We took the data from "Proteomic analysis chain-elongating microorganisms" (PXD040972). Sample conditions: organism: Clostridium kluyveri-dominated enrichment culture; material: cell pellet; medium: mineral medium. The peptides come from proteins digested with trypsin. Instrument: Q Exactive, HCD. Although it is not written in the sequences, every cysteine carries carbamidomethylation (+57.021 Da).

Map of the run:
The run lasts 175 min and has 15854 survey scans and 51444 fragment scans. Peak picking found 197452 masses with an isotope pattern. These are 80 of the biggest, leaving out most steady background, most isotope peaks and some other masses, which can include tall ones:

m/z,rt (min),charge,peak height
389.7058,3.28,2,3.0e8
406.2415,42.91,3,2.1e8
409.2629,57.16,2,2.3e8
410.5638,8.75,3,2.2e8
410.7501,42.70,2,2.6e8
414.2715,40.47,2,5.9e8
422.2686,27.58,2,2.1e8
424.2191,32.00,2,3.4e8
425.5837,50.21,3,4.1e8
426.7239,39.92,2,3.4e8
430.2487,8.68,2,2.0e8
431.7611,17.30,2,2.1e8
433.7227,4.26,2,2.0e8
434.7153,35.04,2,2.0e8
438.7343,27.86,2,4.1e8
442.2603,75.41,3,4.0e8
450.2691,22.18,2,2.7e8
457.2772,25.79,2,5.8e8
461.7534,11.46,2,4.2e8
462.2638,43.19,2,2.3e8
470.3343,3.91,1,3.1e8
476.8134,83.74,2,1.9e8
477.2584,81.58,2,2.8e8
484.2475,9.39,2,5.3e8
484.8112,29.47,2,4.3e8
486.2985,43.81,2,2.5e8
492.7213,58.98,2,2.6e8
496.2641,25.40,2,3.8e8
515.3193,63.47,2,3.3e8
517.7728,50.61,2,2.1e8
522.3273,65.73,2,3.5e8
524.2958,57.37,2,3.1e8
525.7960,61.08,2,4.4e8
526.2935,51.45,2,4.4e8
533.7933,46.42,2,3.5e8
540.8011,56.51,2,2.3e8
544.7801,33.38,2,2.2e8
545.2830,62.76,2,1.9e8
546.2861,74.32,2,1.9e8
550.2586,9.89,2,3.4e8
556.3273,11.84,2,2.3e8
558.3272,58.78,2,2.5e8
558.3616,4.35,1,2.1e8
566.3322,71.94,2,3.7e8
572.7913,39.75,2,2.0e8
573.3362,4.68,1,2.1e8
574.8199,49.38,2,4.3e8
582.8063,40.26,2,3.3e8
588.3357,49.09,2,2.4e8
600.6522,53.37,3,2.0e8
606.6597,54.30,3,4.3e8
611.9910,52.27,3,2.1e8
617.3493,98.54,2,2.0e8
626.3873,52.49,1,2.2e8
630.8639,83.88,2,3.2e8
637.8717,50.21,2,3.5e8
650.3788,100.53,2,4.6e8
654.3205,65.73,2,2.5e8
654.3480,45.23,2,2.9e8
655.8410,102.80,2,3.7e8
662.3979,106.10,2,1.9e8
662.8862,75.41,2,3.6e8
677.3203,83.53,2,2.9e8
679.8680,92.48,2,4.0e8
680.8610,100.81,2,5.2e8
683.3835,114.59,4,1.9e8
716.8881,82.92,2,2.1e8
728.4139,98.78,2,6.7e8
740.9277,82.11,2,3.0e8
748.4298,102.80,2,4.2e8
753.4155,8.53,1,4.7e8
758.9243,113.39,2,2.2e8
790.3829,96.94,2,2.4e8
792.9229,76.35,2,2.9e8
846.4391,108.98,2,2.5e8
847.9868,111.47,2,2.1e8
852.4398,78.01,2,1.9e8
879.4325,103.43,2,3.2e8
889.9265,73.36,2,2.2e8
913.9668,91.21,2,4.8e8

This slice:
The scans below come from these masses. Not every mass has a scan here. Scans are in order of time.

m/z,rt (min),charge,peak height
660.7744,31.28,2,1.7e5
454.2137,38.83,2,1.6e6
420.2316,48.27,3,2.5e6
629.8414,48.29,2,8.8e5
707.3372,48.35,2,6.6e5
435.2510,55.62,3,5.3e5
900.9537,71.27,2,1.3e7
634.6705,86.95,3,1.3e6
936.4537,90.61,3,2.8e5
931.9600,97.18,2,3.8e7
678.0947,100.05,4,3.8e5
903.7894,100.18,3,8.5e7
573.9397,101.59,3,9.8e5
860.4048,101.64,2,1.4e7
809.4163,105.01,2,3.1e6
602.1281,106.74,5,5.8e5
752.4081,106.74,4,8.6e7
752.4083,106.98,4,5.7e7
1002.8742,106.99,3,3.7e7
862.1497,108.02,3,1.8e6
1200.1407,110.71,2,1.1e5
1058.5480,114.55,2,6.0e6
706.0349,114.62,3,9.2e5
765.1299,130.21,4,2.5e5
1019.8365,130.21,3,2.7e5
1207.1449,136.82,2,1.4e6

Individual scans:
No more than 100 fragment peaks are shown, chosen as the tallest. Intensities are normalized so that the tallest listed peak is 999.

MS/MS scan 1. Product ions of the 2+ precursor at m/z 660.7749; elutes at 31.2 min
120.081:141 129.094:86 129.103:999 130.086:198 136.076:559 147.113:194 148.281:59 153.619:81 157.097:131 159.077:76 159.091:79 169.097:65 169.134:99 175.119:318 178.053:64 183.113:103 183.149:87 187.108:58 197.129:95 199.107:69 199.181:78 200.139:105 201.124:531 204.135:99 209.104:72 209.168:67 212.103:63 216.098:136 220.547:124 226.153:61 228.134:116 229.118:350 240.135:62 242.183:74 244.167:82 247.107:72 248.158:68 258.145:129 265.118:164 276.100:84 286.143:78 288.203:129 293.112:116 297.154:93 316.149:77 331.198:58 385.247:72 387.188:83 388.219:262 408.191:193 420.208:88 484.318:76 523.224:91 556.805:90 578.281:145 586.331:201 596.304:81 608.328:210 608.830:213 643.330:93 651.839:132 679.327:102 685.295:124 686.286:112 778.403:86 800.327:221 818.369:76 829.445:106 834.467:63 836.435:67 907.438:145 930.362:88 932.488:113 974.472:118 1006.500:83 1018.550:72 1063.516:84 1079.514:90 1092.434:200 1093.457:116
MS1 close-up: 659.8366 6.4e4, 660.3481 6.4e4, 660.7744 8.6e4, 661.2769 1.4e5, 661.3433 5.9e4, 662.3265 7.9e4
What it could be:
1. VEYENYN(deam)CTK	favoured
2. VEYEN(deam)YNCTK	outside chance
Peak labels, assuming the first:
129.103,y1-H2O
130.086,y1-NH3
136.076,immonium Y
147.113,y1
201.124,a2
229.118,b2
248.158,y2
408.191,y3
523.224,y4
686.286,y5
800.327,y6
1092.434,y8

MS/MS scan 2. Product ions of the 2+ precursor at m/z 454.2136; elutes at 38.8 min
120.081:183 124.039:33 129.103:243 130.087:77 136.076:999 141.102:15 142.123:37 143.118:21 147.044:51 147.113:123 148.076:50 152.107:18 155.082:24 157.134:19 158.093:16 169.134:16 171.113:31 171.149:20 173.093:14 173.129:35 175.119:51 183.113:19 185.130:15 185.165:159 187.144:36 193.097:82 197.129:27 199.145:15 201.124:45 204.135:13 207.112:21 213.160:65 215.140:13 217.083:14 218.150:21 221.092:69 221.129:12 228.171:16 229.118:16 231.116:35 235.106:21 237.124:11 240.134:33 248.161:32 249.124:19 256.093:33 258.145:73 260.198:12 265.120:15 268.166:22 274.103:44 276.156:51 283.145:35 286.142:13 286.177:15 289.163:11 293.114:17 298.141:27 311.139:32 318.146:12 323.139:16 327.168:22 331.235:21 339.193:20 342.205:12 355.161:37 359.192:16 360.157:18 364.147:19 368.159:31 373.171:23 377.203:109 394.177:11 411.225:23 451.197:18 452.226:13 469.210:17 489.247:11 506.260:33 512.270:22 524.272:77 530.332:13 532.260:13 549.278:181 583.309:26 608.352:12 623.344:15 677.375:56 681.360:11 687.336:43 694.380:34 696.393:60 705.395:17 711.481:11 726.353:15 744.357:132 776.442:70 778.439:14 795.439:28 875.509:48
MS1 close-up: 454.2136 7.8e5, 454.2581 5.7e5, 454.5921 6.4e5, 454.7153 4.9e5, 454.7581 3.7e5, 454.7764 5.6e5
What it could be:
1. YGYFTEK	secure
Peak labels:
120.081,immonium F
129.103,y1-H2O
130.087,y1-NH3
136.076,immonium Y
147.113,y1
193.097,a2
221.092,b2
221.129,int(FT-CO)
249.124,int(FT)
258.145,y2-H2O
276.156,y2
283.145,int(YF-CO)
311.139,int(YF)
359.192,y3-H2O
368.159,int(GYF)
377.203,y3
469.210,int(GYFT)
506.260,y4-H2O
524.272,y4
687.336,y5
726.353,y6-H2O
744.357,y6

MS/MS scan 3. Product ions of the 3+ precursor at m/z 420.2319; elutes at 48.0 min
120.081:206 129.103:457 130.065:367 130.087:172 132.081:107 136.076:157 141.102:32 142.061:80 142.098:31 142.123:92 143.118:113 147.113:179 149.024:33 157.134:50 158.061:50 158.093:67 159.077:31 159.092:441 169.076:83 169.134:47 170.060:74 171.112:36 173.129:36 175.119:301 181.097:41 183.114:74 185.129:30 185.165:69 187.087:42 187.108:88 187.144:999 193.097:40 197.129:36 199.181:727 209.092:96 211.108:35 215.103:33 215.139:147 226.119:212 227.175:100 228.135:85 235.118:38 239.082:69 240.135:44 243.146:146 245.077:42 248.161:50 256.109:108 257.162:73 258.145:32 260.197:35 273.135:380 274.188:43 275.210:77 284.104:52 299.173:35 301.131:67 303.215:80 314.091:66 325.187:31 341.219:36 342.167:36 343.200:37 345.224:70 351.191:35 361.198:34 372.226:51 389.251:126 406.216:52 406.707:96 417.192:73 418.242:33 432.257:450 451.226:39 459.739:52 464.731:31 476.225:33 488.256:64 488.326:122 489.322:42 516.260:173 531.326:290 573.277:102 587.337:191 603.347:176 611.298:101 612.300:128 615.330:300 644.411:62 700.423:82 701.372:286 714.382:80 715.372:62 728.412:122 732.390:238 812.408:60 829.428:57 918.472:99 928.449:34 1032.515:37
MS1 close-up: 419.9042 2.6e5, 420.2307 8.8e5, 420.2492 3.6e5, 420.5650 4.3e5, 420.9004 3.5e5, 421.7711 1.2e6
What it could be:
1. LINWEDVNKK	secure
Peak labels:
129.103,y1-H2O
130.087,y1-NH3
147.113,y1
159.092,immonium W
199.181,a2
227.175,b2
275.210,y2
341.219,b3
372.226,y3-NH3
389.251,y3
451.226,y7-NH3(2+)
459.739,y7(2+)
603.347,y5
714.382,y6-H2O
732.390,y6
918.472,y7
1032.515,y8

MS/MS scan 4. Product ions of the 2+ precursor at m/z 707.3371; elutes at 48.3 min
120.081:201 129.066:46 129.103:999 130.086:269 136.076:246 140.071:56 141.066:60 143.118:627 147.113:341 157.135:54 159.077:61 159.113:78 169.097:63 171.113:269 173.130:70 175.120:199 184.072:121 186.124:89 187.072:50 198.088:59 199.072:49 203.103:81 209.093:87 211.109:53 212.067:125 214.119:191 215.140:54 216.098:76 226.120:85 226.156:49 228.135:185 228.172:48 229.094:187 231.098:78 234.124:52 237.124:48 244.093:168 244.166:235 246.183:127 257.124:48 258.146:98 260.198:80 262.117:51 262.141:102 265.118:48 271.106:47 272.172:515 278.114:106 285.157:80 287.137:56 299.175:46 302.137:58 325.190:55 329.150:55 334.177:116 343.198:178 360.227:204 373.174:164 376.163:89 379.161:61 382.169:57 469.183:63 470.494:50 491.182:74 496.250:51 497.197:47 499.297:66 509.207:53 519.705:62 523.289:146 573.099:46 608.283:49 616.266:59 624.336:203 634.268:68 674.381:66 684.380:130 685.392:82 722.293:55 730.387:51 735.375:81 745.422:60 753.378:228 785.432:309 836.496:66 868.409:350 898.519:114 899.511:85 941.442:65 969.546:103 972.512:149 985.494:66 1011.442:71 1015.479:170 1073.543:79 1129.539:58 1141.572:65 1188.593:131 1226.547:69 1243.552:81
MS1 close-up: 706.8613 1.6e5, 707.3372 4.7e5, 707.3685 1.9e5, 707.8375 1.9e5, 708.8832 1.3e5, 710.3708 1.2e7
What it could be:
1. AVNNFDETYNVK	secure
Peak labels:
120.081,immonium F
129.103,y1-H2O
130.086,y1-NH3
136.076,immonium Y
143.118,a2
147.113,y1
171.113,b2
228.172,y2-H2O
246.183,y2
285.157,b3
343.198,y3-NH3
360.227,y3
376.163,int(NNF)
379.161,int(TYN)
382.169,b4-NH3
523.289,y4
624.336,y5
735.375,y6-H2O
753.378,y6
868.409,y7
1015.479,y8
1226.547,y10-NH3
1243.552,y10

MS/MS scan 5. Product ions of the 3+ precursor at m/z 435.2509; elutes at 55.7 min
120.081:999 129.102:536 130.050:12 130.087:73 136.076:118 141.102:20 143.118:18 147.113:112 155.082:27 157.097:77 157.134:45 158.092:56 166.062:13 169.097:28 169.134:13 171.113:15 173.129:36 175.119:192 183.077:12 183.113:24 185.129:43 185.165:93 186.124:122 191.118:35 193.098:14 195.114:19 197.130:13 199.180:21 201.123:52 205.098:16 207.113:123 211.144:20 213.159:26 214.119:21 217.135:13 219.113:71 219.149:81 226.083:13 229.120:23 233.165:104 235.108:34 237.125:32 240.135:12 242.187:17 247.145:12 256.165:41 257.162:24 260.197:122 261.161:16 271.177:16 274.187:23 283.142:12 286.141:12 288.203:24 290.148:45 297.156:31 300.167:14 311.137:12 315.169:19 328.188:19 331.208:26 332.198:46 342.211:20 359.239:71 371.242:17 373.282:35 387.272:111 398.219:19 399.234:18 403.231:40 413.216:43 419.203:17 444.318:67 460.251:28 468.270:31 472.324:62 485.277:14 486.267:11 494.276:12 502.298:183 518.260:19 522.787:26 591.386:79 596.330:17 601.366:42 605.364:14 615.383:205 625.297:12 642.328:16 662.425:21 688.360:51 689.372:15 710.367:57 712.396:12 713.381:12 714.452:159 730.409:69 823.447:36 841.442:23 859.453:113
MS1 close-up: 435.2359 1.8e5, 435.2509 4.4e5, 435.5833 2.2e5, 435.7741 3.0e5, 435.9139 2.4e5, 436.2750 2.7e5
What it could be:
1. GKNVNEAFAILK	secure
Peak labels:
120.081,immonium F
129.102,y1-H2O
130.087,y1-NH3
147.113,y1
169.097,b2-NH3
186.124,b2
191.118,b4-H2O(2+)
242.187,y2-H2O
260.197,y2
283.142,b3-NH3
290.148,int(AFA)
300.167,b3
332.198,int(FAI)
342.211,int(KNV)
371.242,a4
373.282,y3
399.234,b4
403.231,int(AFAI)
444.318,y4
494.276,y9-NH3(2+)
591.386,y5
625.297,b6-NH3
662.425,y6

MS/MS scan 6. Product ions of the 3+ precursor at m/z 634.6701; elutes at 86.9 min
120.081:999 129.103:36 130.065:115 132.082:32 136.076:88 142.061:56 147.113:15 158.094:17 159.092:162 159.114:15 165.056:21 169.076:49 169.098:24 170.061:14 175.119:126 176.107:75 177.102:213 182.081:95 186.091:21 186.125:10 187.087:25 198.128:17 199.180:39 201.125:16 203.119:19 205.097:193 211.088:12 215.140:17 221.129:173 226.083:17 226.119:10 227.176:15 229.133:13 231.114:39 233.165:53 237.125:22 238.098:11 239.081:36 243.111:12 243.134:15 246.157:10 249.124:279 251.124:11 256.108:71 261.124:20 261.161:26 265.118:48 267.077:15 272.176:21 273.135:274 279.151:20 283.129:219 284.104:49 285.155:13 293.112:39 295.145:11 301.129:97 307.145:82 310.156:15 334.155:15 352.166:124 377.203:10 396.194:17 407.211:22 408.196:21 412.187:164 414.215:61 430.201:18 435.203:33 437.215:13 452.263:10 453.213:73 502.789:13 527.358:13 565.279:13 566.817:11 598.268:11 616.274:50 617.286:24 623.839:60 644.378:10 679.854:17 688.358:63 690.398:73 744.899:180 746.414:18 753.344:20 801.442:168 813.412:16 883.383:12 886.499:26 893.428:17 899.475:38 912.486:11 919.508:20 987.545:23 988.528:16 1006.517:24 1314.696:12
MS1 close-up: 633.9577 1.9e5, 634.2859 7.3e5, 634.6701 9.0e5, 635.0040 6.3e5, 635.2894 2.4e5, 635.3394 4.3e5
What it could be:
1. NWILENQTGRPSFIAR	secure
Peak labels:
120.081,immonium F
158.094,y1-NH3
159.092,immonium W
175.119,y1
199.180,int(IL-CO)
215.140,int(LE-CO)
227.176,int(IL)
229.133,y2-NH3
233.165,int(FI-CO)
243.111,int(NQ)
243.134,int(LE)
246.157,y2
261.161,int(FI)
273.135,a2
284.104,b2-NH3
301.129,b2
414.215,b3
452.263,y8(2+)
502.789,y9(2+)
566.817,y10(2+)
623.839,y11(2+)
679.854,y12-NH3(2+)
688.358,y12(2+)
690.398,y6
744.899,y13(2+)
801.442,y14(2+)
886.499,y8-NH3
987.545,y9-NH3

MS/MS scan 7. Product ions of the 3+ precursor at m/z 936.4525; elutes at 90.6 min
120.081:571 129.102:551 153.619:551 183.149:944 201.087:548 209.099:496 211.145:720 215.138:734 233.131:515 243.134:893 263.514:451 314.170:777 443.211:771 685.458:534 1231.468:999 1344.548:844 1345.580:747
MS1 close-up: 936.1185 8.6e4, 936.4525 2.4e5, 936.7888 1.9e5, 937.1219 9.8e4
What it could be:
1. IEAEIFHIGNKPIIGCTACNNCFK as its M+1 isotope	uncertain
2. IEAEIFHIGN(deam)KPIIGCTACNNCFK	outside chance
Peak labels, assuming the first:
120.081,immonium F
129.102,y1-H2O
183.149,int(PI-CO)
201.087,int(EA)
211.145,int(PI)
215.138,a2
243.134,b2
314.170,b3
443.211,b4
1231.468,y10
1344.548,y11

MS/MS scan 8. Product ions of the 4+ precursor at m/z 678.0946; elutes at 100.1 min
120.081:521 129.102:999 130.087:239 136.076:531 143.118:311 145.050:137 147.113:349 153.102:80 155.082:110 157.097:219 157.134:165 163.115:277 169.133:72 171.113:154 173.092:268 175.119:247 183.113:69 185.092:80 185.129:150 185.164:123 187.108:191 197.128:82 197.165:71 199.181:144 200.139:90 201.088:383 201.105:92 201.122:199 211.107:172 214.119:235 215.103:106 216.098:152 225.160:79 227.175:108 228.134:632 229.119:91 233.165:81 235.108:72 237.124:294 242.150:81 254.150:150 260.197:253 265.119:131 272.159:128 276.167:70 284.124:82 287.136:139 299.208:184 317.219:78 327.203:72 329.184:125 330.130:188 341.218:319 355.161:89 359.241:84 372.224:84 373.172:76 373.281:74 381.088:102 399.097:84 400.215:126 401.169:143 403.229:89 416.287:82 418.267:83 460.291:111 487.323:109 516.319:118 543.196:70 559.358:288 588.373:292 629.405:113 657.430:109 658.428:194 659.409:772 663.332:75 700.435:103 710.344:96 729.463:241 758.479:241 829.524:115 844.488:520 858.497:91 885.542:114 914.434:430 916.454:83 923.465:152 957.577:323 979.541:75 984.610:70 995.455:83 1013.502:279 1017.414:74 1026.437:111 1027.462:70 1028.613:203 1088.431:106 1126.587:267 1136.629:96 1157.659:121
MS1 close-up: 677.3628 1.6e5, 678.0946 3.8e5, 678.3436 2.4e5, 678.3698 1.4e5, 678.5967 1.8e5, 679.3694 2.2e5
What it could be:
1. GVGLTYATTPM(ox)GADHTAGYAVATNILK	probable
Peak labels:
129.102,a2
130.087,y1-NH3
136.076,immonium Y
147.113,y1
157.097,b2
214.119,b3
242.150,int(AVA)
254.150,int(GLT-H2O)
260.197,y2
272.159,int(GLT)
287.136,int(ATN)
299.208,a4
327.203,b4
329.184,int(TNI)
341.218,int(NIL)
373.281,y3
487.323,y4
588.373,y5
659.409,y6
758.479,y7
923.465,y18(2+)

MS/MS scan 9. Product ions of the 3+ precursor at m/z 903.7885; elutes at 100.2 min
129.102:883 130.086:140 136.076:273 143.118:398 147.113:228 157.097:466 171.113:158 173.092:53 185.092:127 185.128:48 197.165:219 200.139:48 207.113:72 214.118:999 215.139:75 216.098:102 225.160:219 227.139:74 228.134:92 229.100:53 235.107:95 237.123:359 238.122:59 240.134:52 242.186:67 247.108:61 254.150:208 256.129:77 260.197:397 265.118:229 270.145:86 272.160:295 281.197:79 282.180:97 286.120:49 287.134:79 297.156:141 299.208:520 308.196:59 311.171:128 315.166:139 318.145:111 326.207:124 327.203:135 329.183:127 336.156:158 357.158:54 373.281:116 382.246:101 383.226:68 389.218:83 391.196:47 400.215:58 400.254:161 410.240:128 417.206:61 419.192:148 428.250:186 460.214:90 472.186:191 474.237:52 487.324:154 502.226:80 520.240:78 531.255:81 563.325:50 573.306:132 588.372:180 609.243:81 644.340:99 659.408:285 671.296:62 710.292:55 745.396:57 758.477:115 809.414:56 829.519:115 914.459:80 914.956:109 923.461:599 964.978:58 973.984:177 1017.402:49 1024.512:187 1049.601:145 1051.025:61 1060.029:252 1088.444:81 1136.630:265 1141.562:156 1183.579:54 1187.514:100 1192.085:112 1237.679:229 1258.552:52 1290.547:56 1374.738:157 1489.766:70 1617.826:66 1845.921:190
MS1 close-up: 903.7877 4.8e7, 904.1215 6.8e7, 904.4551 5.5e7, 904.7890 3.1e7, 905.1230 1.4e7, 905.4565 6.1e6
Same neutral mass as scan 8, in a different charge state and at about the same time. A modification may sit on another residue here, which would move the fragments between the two sites. The peaks in common include scan 8's y1, y2, y3, y4, y5, y6, y7 and y18(2+).
What it could be:
1. GVGLTYATTPMGADH(ox)TAGYAVATNILK	probable
Peak labels:
129.102,a2
130.086,y1-NH3
136.076,immonium Y
143.118,int(GL-CO)
147.113,y1
157.097,b2
171.113,int(GL)
173.092,int(AT)
200.139,int(NI-CO)
207.113,int(YA-CO)
214.118,b3
215.139,int(LT)
216.098,int(TN)
228.134,int(NI)
229.100,int(PM)
235.107,int(YA)
237.123,int(TY-CO)
242.186,y2-H2O
247.108,int(TY-H2O)
254.150,int(GLT-H2O)
260.197,y2
265.118,int(TY)
272.160,int(GLT)
286.120,int(PMG)
287.134,int(ATN)
299.208,a4
311.171,int(TNI-H2O)
318.145,int(TYA-H2O)
327.203,b4
329.183,int(TNI)
336.156,int(TYA)
357.158,int(PMGA)
373.281,y3
391.196,int(GYAV)
400.254,a5
410.240,b5-H2O
428.250,b5
472.186,int(PMGAD)
487.324,y4
573.306,b6-H2O
588.372,y5
644.340,b7-H2O
659.408,y6
758.477,y7
809.414,y16(2+)
829.519,y8
914.459,y18-H2O(2+)
914.956,y18-NH3(2+)
923.461,y18(2+)
964.978,y19-H2O(2+)
973.984,y19(2+)
1024.512,y20(2+)
1049.601,y10
1051.025,y21-H2O(2+)
1060.029,y21(2+)
1141.562,y22(2+)
1183.579,y23-NH3(2+)
1192.085,y23(2+)
1374.738,y13
1489.766,y14
1617.826,y16
1845.921,y18

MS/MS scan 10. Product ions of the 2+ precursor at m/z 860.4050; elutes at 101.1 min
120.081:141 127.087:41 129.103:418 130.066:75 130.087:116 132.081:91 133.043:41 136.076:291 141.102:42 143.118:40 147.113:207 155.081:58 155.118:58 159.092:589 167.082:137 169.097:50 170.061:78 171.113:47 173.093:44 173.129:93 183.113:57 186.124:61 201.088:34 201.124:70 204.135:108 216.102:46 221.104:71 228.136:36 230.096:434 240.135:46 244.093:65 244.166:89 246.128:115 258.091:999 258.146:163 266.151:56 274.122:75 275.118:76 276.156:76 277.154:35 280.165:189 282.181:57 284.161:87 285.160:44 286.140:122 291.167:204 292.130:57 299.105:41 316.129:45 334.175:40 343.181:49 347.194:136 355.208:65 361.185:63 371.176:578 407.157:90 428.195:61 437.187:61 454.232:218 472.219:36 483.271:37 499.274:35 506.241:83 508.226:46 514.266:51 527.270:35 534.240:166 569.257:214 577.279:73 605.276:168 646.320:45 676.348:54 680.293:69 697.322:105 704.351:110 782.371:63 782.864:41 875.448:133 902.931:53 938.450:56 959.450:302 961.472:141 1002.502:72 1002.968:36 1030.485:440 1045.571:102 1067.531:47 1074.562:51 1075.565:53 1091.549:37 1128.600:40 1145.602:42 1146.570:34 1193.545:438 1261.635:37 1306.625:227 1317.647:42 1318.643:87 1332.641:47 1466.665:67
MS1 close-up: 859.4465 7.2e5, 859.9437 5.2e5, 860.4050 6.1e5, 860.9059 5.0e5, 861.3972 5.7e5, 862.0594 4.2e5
What it could be:
1. GVPCLYAVYQDYSGK	secure
Peak labels:
129.103,a2
130.087,y1-NH3
133.043,immonium C(cam)
136.076,immonium Y
147.113,y1
186.124,y2-H2O
204.135,y2
291.167,y3
334.175,int(YAV)
371.176,int(PCL)
407.157,int(YQD)
437.187,int(CLY)
454.232,y4
499.274,a5
508.226,int(CLYA)
527.270,b5
534.240,int(PCLY)
569.257,y5
605.276,int(PCLYA)
680.293,y6-NH3
697.322,y6
782.371,y13(2+)
959.450,y8
1030.485,y9
1193.545,y10
1306.625,y11
1466.665,y12

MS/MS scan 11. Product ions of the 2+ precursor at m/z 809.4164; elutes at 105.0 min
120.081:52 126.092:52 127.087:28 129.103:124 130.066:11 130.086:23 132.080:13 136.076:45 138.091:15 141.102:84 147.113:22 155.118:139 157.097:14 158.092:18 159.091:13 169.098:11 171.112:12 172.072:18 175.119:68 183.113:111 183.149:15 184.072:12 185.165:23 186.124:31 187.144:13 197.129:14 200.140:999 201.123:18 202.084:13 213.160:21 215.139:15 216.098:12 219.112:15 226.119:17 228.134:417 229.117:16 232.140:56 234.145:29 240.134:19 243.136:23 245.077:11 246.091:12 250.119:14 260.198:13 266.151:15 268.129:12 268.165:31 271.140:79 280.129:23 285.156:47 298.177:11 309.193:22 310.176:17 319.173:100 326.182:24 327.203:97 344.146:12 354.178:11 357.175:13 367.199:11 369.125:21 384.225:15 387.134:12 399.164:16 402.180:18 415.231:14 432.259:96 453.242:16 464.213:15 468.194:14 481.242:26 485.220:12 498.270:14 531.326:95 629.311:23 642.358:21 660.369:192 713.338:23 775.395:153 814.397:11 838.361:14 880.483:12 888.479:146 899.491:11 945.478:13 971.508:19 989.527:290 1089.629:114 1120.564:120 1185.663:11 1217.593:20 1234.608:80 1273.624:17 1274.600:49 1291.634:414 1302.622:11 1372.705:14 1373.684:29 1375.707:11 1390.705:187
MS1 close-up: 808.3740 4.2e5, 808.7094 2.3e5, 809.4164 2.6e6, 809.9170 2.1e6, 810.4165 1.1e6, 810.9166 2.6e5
What it could be:
1. NIVGNMTLDEVLSGR	secure
Peak labels:
129.103,int(VG-CO)
157.097,int(VG)
158.092,y1-NH3
172.072,int(GN)
175.119,y1
183.113,int(LS-H2O)
185.165,int(IV-CO)
187.144,int(TL-CO)
197.129,int(TL-H2O)
200.140,a2
201.123,int(LS)
213.160,int(IV)
215.139,int(TL)
228.134,b2
229.117,int(LD)
232.140,y2
245.077,int(DE)
246.091,int(NM)
271.140,int(VGN)
309.193,b3-H2O
310.176,b3-NH3
319.173,y3
327.203,b3
344.146,int(DEV)
367.199,b4-NH3
384.225,b4
402.180,int(VGNM)
415.231,y4-NH3
432.259,y4
481.242,b5-NH3
498.270,b5
531.326,y5
629.311,b6
642.358,y6-H2O
660.369,y6
775.395,y7
888.479,y8
971.508,y9-H2O
989.527,y9
1120.564,y10
1217.593,y11-NH3
1234.608,y11
1273.624,y12-H2O
1274.600,y12-NH3
1291.634,y12
1373.684,y13-NH3
1390.705,y13

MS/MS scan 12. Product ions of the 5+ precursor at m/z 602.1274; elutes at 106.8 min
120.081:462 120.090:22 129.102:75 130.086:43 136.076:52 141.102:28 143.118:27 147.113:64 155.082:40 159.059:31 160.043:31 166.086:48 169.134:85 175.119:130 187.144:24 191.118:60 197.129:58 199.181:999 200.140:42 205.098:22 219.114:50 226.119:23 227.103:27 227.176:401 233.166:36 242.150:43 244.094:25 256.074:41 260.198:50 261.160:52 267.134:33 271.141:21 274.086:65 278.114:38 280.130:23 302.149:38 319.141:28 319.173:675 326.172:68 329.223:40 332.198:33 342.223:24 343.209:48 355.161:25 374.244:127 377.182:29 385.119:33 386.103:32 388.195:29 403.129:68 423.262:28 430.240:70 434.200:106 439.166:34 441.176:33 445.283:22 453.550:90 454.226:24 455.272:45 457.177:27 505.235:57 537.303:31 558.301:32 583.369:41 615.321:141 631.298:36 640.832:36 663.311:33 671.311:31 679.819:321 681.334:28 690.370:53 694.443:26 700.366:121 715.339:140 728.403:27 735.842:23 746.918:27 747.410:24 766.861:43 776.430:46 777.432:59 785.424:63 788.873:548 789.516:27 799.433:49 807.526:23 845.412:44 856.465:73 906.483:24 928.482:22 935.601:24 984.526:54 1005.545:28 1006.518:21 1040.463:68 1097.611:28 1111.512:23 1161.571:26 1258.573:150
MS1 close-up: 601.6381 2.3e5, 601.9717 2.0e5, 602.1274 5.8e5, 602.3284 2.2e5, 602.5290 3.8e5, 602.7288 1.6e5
What it could be:
1. RANVKPEQIDEVIFGNVIQAGLGQSPAR	probable
Peak labels:
120.081,immonium F
175.119,y1
271.141,y5-NH3(2+)
343.209,y3
430.240,y4
558.301,y5
615.321,y6
640.832,b11(2+)
690.370,b12(2+)
728.403,y7
746.918,b13(2+)
777.432,b7-H2O
785.424,y8
856.465,y9
906.483,b8-NH3
984.526,y10
1097.611,y11

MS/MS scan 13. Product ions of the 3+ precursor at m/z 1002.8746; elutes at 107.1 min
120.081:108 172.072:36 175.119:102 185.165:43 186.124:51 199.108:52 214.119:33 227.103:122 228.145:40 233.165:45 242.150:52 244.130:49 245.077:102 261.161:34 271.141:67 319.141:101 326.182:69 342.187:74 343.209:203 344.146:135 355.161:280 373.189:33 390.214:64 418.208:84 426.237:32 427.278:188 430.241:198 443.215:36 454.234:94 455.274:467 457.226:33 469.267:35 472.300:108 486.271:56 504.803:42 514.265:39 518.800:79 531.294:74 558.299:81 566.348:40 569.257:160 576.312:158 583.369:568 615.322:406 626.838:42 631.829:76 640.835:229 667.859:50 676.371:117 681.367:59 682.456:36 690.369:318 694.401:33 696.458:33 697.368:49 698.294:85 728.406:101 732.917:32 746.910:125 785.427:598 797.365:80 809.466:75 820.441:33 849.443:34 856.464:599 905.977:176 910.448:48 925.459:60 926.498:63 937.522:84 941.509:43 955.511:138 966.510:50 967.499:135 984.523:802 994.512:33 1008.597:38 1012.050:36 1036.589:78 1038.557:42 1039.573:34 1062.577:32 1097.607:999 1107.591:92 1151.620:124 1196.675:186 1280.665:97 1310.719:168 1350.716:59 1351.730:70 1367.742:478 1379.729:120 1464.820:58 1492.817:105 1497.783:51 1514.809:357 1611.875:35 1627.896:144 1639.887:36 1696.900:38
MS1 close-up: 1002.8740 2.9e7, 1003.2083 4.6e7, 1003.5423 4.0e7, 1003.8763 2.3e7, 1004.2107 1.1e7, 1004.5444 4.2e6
The same neutral mass as scan 12, at another charge and at about the same time. Shared peaks include that scan's y4, y5, y6, y7, y8, y9, y10 and y11.
What it could be:
1. RANVKPEQIDEVIFGNVIQAGLGQSPAR	secure
Peak labels:
120.081,immonium F
172.072,int(GN)
175.119,y1
186.124,int(NV-CO)
199.108,int(PE-CO)
214.119,int(NV)
227.103,int(PE)
228.145,b2
233.165,int(IF-CO)
242.150,int(QI)
245.077,int(DE)
261.161,int(IF)
271.141,y5-NH3(2+)
319.141,int(FGN)
326.182,y3-NH3
342.187,b3
343.209,y3
344.146,int(DEV)
355.161,int(PEQ)
418.208,int(FGNV)
430.241,y4
457.226,int(IDEV)
518.800,b9(2+)
558.299,y5
576.312,b10(2+)
615.322,y6
631.829,b11-H2O(2+)
640.835,b11(2+)
681.367,b12-H2O(2+)
690.369,b12(2+)
728.406,y7
746.910,b13(2+)
785.427,y8
820.441,b14(2+)
856.464,y9
905.977,b16(2+)
955.511,b17(2+)
966.510,y10-H2O
967.499,y10-NH3
984.523,y10
1008.597,a9
1012.050,b18(2+)
1036.589,b9
1097.607,y11
1151.620,b10
1196.675,y12
1280.665,b11
1310.719,y13
1350.716,y14-NH3
1351.730,a12
1367.742,y14
1379.729,b12
1464.820,a13
1492.817,b13
1497.783,y15-NH3
1514.809,y15
1627.896,y16
1639.887,b14
1696.900,b15

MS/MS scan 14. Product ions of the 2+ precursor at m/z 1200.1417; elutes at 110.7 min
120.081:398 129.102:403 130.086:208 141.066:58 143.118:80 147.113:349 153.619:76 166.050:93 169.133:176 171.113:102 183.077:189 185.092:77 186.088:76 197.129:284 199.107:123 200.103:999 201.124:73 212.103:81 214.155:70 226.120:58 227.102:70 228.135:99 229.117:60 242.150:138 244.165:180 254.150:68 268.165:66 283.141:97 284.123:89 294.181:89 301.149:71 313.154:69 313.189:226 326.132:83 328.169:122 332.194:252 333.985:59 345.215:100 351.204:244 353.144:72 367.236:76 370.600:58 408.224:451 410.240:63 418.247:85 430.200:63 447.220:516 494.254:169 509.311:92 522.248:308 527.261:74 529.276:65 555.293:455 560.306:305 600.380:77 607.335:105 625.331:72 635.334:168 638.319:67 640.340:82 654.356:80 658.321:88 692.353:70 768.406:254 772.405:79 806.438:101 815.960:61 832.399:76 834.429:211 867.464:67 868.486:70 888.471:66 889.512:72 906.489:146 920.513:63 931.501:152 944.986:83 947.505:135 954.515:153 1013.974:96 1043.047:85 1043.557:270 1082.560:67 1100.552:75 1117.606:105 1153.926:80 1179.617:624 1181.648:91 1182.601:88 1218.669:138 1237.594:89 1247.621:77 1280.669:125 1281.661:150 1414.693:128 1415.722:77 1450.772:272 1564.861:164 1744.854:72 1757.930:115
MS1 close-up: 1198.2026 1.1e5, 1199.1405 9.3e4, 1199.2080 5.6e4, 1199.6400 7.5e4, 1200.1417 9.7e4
What it could be:
1. AQIPVMGHIGLTPQSVNVFGGFK as its M+2 isotope	secure
Peak labels:
120.081,immonium F
129.102,y1-H2O
130.086,y1-NH3
143.118,int(IG-CO)
147.113,y1
169.133,int(PV-CO)
171.113,int(IG)
183.077,b2-NH3
197.129,int(PV)
199.107,int(TP)
200.103,b2
214.155,int(QI-CO)
226.120,int(PQ)
242.150,int(QI)
283.141,int(SVN-H2O)
294.181,y2
301.149,int(SVN)
313.189,b3
328.169,int(PVM)
351.204,y3
408.224,y4
410.240,b4
509.311,b5
522.248,int(PVMGH)
555.293,y5
625.331,int(PQSVNV)
635.334,int(PVMGHI)
640.340,b6
654.356,y6
768.406,y7
806.438,b16-H2O(2+)
834.429,b8
867.464,y8
944.986,y18(2+)
947.505,b9
954.515,y9
1043.047,y20(2+)
1043.557,b21-H2O(2+)
1082.560,y10
1117.606,b11
1179.617,y11
1218.669,b12
1280.669,y12
1450.772,y14
1757.930,y17

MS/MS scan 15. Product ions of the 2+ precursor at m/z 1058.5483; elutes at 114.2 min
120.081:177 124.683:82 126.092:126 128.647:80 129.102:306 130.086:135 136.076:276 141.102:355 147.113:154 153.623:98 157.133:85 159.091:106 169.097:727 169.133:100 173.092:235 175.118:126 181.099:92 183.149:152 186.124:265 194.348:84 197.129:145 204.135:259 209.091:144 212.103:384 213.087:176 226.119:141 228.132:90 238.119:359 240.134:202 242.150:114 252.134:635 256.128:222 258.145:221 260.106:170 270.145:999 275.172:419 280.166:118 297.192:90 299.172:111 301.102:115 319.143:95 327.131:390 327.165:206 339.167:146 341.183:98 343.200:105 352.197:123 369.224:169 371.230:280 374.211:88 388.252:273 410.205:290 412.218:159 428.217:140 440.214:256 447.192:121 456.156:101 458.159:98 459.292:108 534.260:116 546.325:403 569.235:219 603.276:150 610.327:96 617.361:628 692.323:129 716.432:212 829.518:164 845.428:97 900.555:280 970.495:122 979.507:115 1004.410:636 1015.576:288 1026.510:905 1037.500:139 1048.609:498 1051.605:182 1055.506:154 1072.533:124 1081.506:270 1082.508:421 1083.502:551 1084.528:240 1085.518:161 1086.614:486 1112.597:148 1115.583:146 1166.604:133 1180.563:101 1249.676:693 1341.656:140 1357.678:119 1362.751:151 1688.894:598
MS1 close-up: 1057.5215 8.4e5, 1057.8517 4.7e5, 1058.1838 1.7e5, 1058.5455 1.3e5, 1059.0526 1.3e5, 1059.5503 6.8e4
What it could be:
1. ASPATPDNLYADALVASALAGK	secure
Peak labels:
129.102,y1-H2O
130.086,y1-NH3
136.076,immonium Y
147.113,y1
186.124,y2-H2O
204.135,y2
228.132,a3
238.119,b3-H2O
242.150,int(LAG)
252.134,int(PAT-H2O)
256.128,b3
258.145,y3-NH3
270.145,int(PAT)
275.172,y3
299.172,a4
327.131,int(PDN)
327.165,b4
343.200,int(ASAL)
371.230,y4-NH3
388.252,y4
410.205,b5-H2O
428.217,b5
440.214,int(PDNL)
459.292,y5
546.325,y6
603.276,int(PDNLY)
617.361,y7
716.432,y8
829.518,y9
900.555,y10
970.495,y20-H2O(2+)
979.507,y20(2+)
1015.576,y11
1083.502,b11-H2O
1086.614,y12
1249.676,y13
1362.751,y14
1688.894,y17

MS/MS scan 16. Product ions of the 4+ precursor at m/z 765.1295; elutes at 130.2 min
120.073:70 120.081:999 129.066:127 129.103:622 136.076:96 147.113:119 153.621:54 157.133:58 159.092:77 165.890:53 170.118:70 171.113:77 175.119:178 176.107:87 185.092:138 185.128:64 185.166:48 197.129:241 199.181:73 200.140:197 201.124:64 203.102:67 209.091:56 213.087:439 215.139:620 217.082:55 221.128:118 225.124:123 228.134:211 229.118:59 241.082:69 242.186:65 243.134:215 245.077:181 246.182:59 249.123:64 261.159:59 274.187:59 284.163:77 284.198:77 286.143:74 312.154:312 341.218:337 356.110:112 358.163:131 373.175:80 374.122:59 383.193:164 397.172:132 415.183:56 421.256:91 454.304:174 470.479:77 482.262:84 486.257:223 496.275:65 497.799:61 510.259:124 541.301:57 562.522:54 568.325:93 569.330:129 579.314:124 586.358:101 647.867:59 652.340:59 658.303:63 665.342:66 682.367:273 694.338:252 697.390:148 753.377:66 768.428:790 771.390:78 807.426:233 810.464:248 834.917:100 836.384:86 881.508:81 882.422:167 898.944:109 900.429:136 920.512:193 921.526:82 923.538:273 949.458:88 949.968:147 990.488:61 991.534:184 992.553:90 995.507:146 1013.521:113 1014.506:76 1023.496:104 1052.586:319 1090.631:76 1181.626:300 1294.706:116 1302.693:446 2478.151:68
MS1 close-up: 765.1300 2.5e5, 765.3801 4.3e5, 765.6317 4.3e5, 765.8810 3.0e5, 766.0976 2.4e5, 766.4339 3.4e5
What it could be:
1. EIGDIKDEIFTEEDELEEIKNFFVR	secure
Peak labels:
120.081,immonium F
175.119,y1
215.139,a2
225.124,b2-H2O
243.134,b2
274.187,y2
356.110,int(EED-H2O)
358.163,int(DEI)
373.175,int(KDE)
374.122,int(EED)
397.172,b4-H2O
415.183,b4
421.256,y3
486.257,int(IKDE)
510.259,b5-H2O
568.325,y4
647.867,y10(2+)
665.342,y5-NH3
682.367,y5
753.377,b7-H2O
771.390,b7
810.464,y6
882.422,b8-H2O
898.944,y14(2+)
900.429,b8
923.538,y7
949.458,y15(2+)
949.968,y15(2+) isotope
995.507,b9-H2O
1013.521,b9
1052.586,y8
1181.626,y9
1294.706,y10

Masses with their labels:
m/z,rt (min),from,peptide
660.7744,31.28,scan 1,VEYENYN(deam)CTK (site uncertain)
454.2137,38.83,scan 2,YGYFTEK
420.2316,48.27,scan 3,LINWEDVNKK
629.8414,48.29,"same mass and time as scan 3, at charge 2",LINWEDVNKK
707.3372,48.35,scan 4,AVNNFDETYNVK
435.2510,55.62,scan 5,GKNVNEAFAILK
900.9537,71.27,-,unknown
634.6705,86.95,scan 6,NWILENQTGRPSFIAR
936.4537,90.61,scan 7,IEAEIFHIGNKPIIGCTACNNCFK as its M+1 isotope (uncertain)
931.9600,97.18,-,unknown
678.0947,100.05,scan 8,GVGLTYATTPM(ox)GADHTAGYAVATNILK
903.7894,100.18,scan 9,GVGLTYATTPMGADH(ox)TAGYAVATNILK
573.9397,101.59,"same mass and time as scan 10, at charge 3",GVPCLYAVYQDYSGK
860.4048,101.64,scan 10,GVPCLYAVYQDYSGK
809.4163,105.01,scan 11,NIVGNMTLDEVLSGR
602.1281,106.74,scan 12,RANVKPEQIDEVIFGNVIQAGLGQSPAR
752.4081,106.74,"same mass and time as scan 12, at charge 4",RANVKPEQIDEVIFGNVIQAGLGQSPAR
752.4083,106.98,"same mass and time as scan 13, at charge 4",RANVKPEQIDEVIFGNVIQAGLGQSPAR
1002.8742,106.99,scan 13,RANVKPEQIDEVIFGNVIQAGLGQSPAR
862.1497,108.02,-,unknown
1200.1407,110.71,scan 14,AQIPVMGHIGLTPQSVNVFGGFK as its M+2 isotope
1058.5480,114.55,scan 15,ASPATPDNLYADALVASALAGK
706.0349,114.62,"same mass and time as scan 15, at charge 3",ASPATPDNLYADALVASALAGK
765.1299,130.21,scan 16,EIGDIKDEIFTEEDELEEIKNFFVR
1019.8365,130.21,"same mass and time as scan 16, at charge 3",EIGDIKDEIFTEEDELEEIKNFFVR
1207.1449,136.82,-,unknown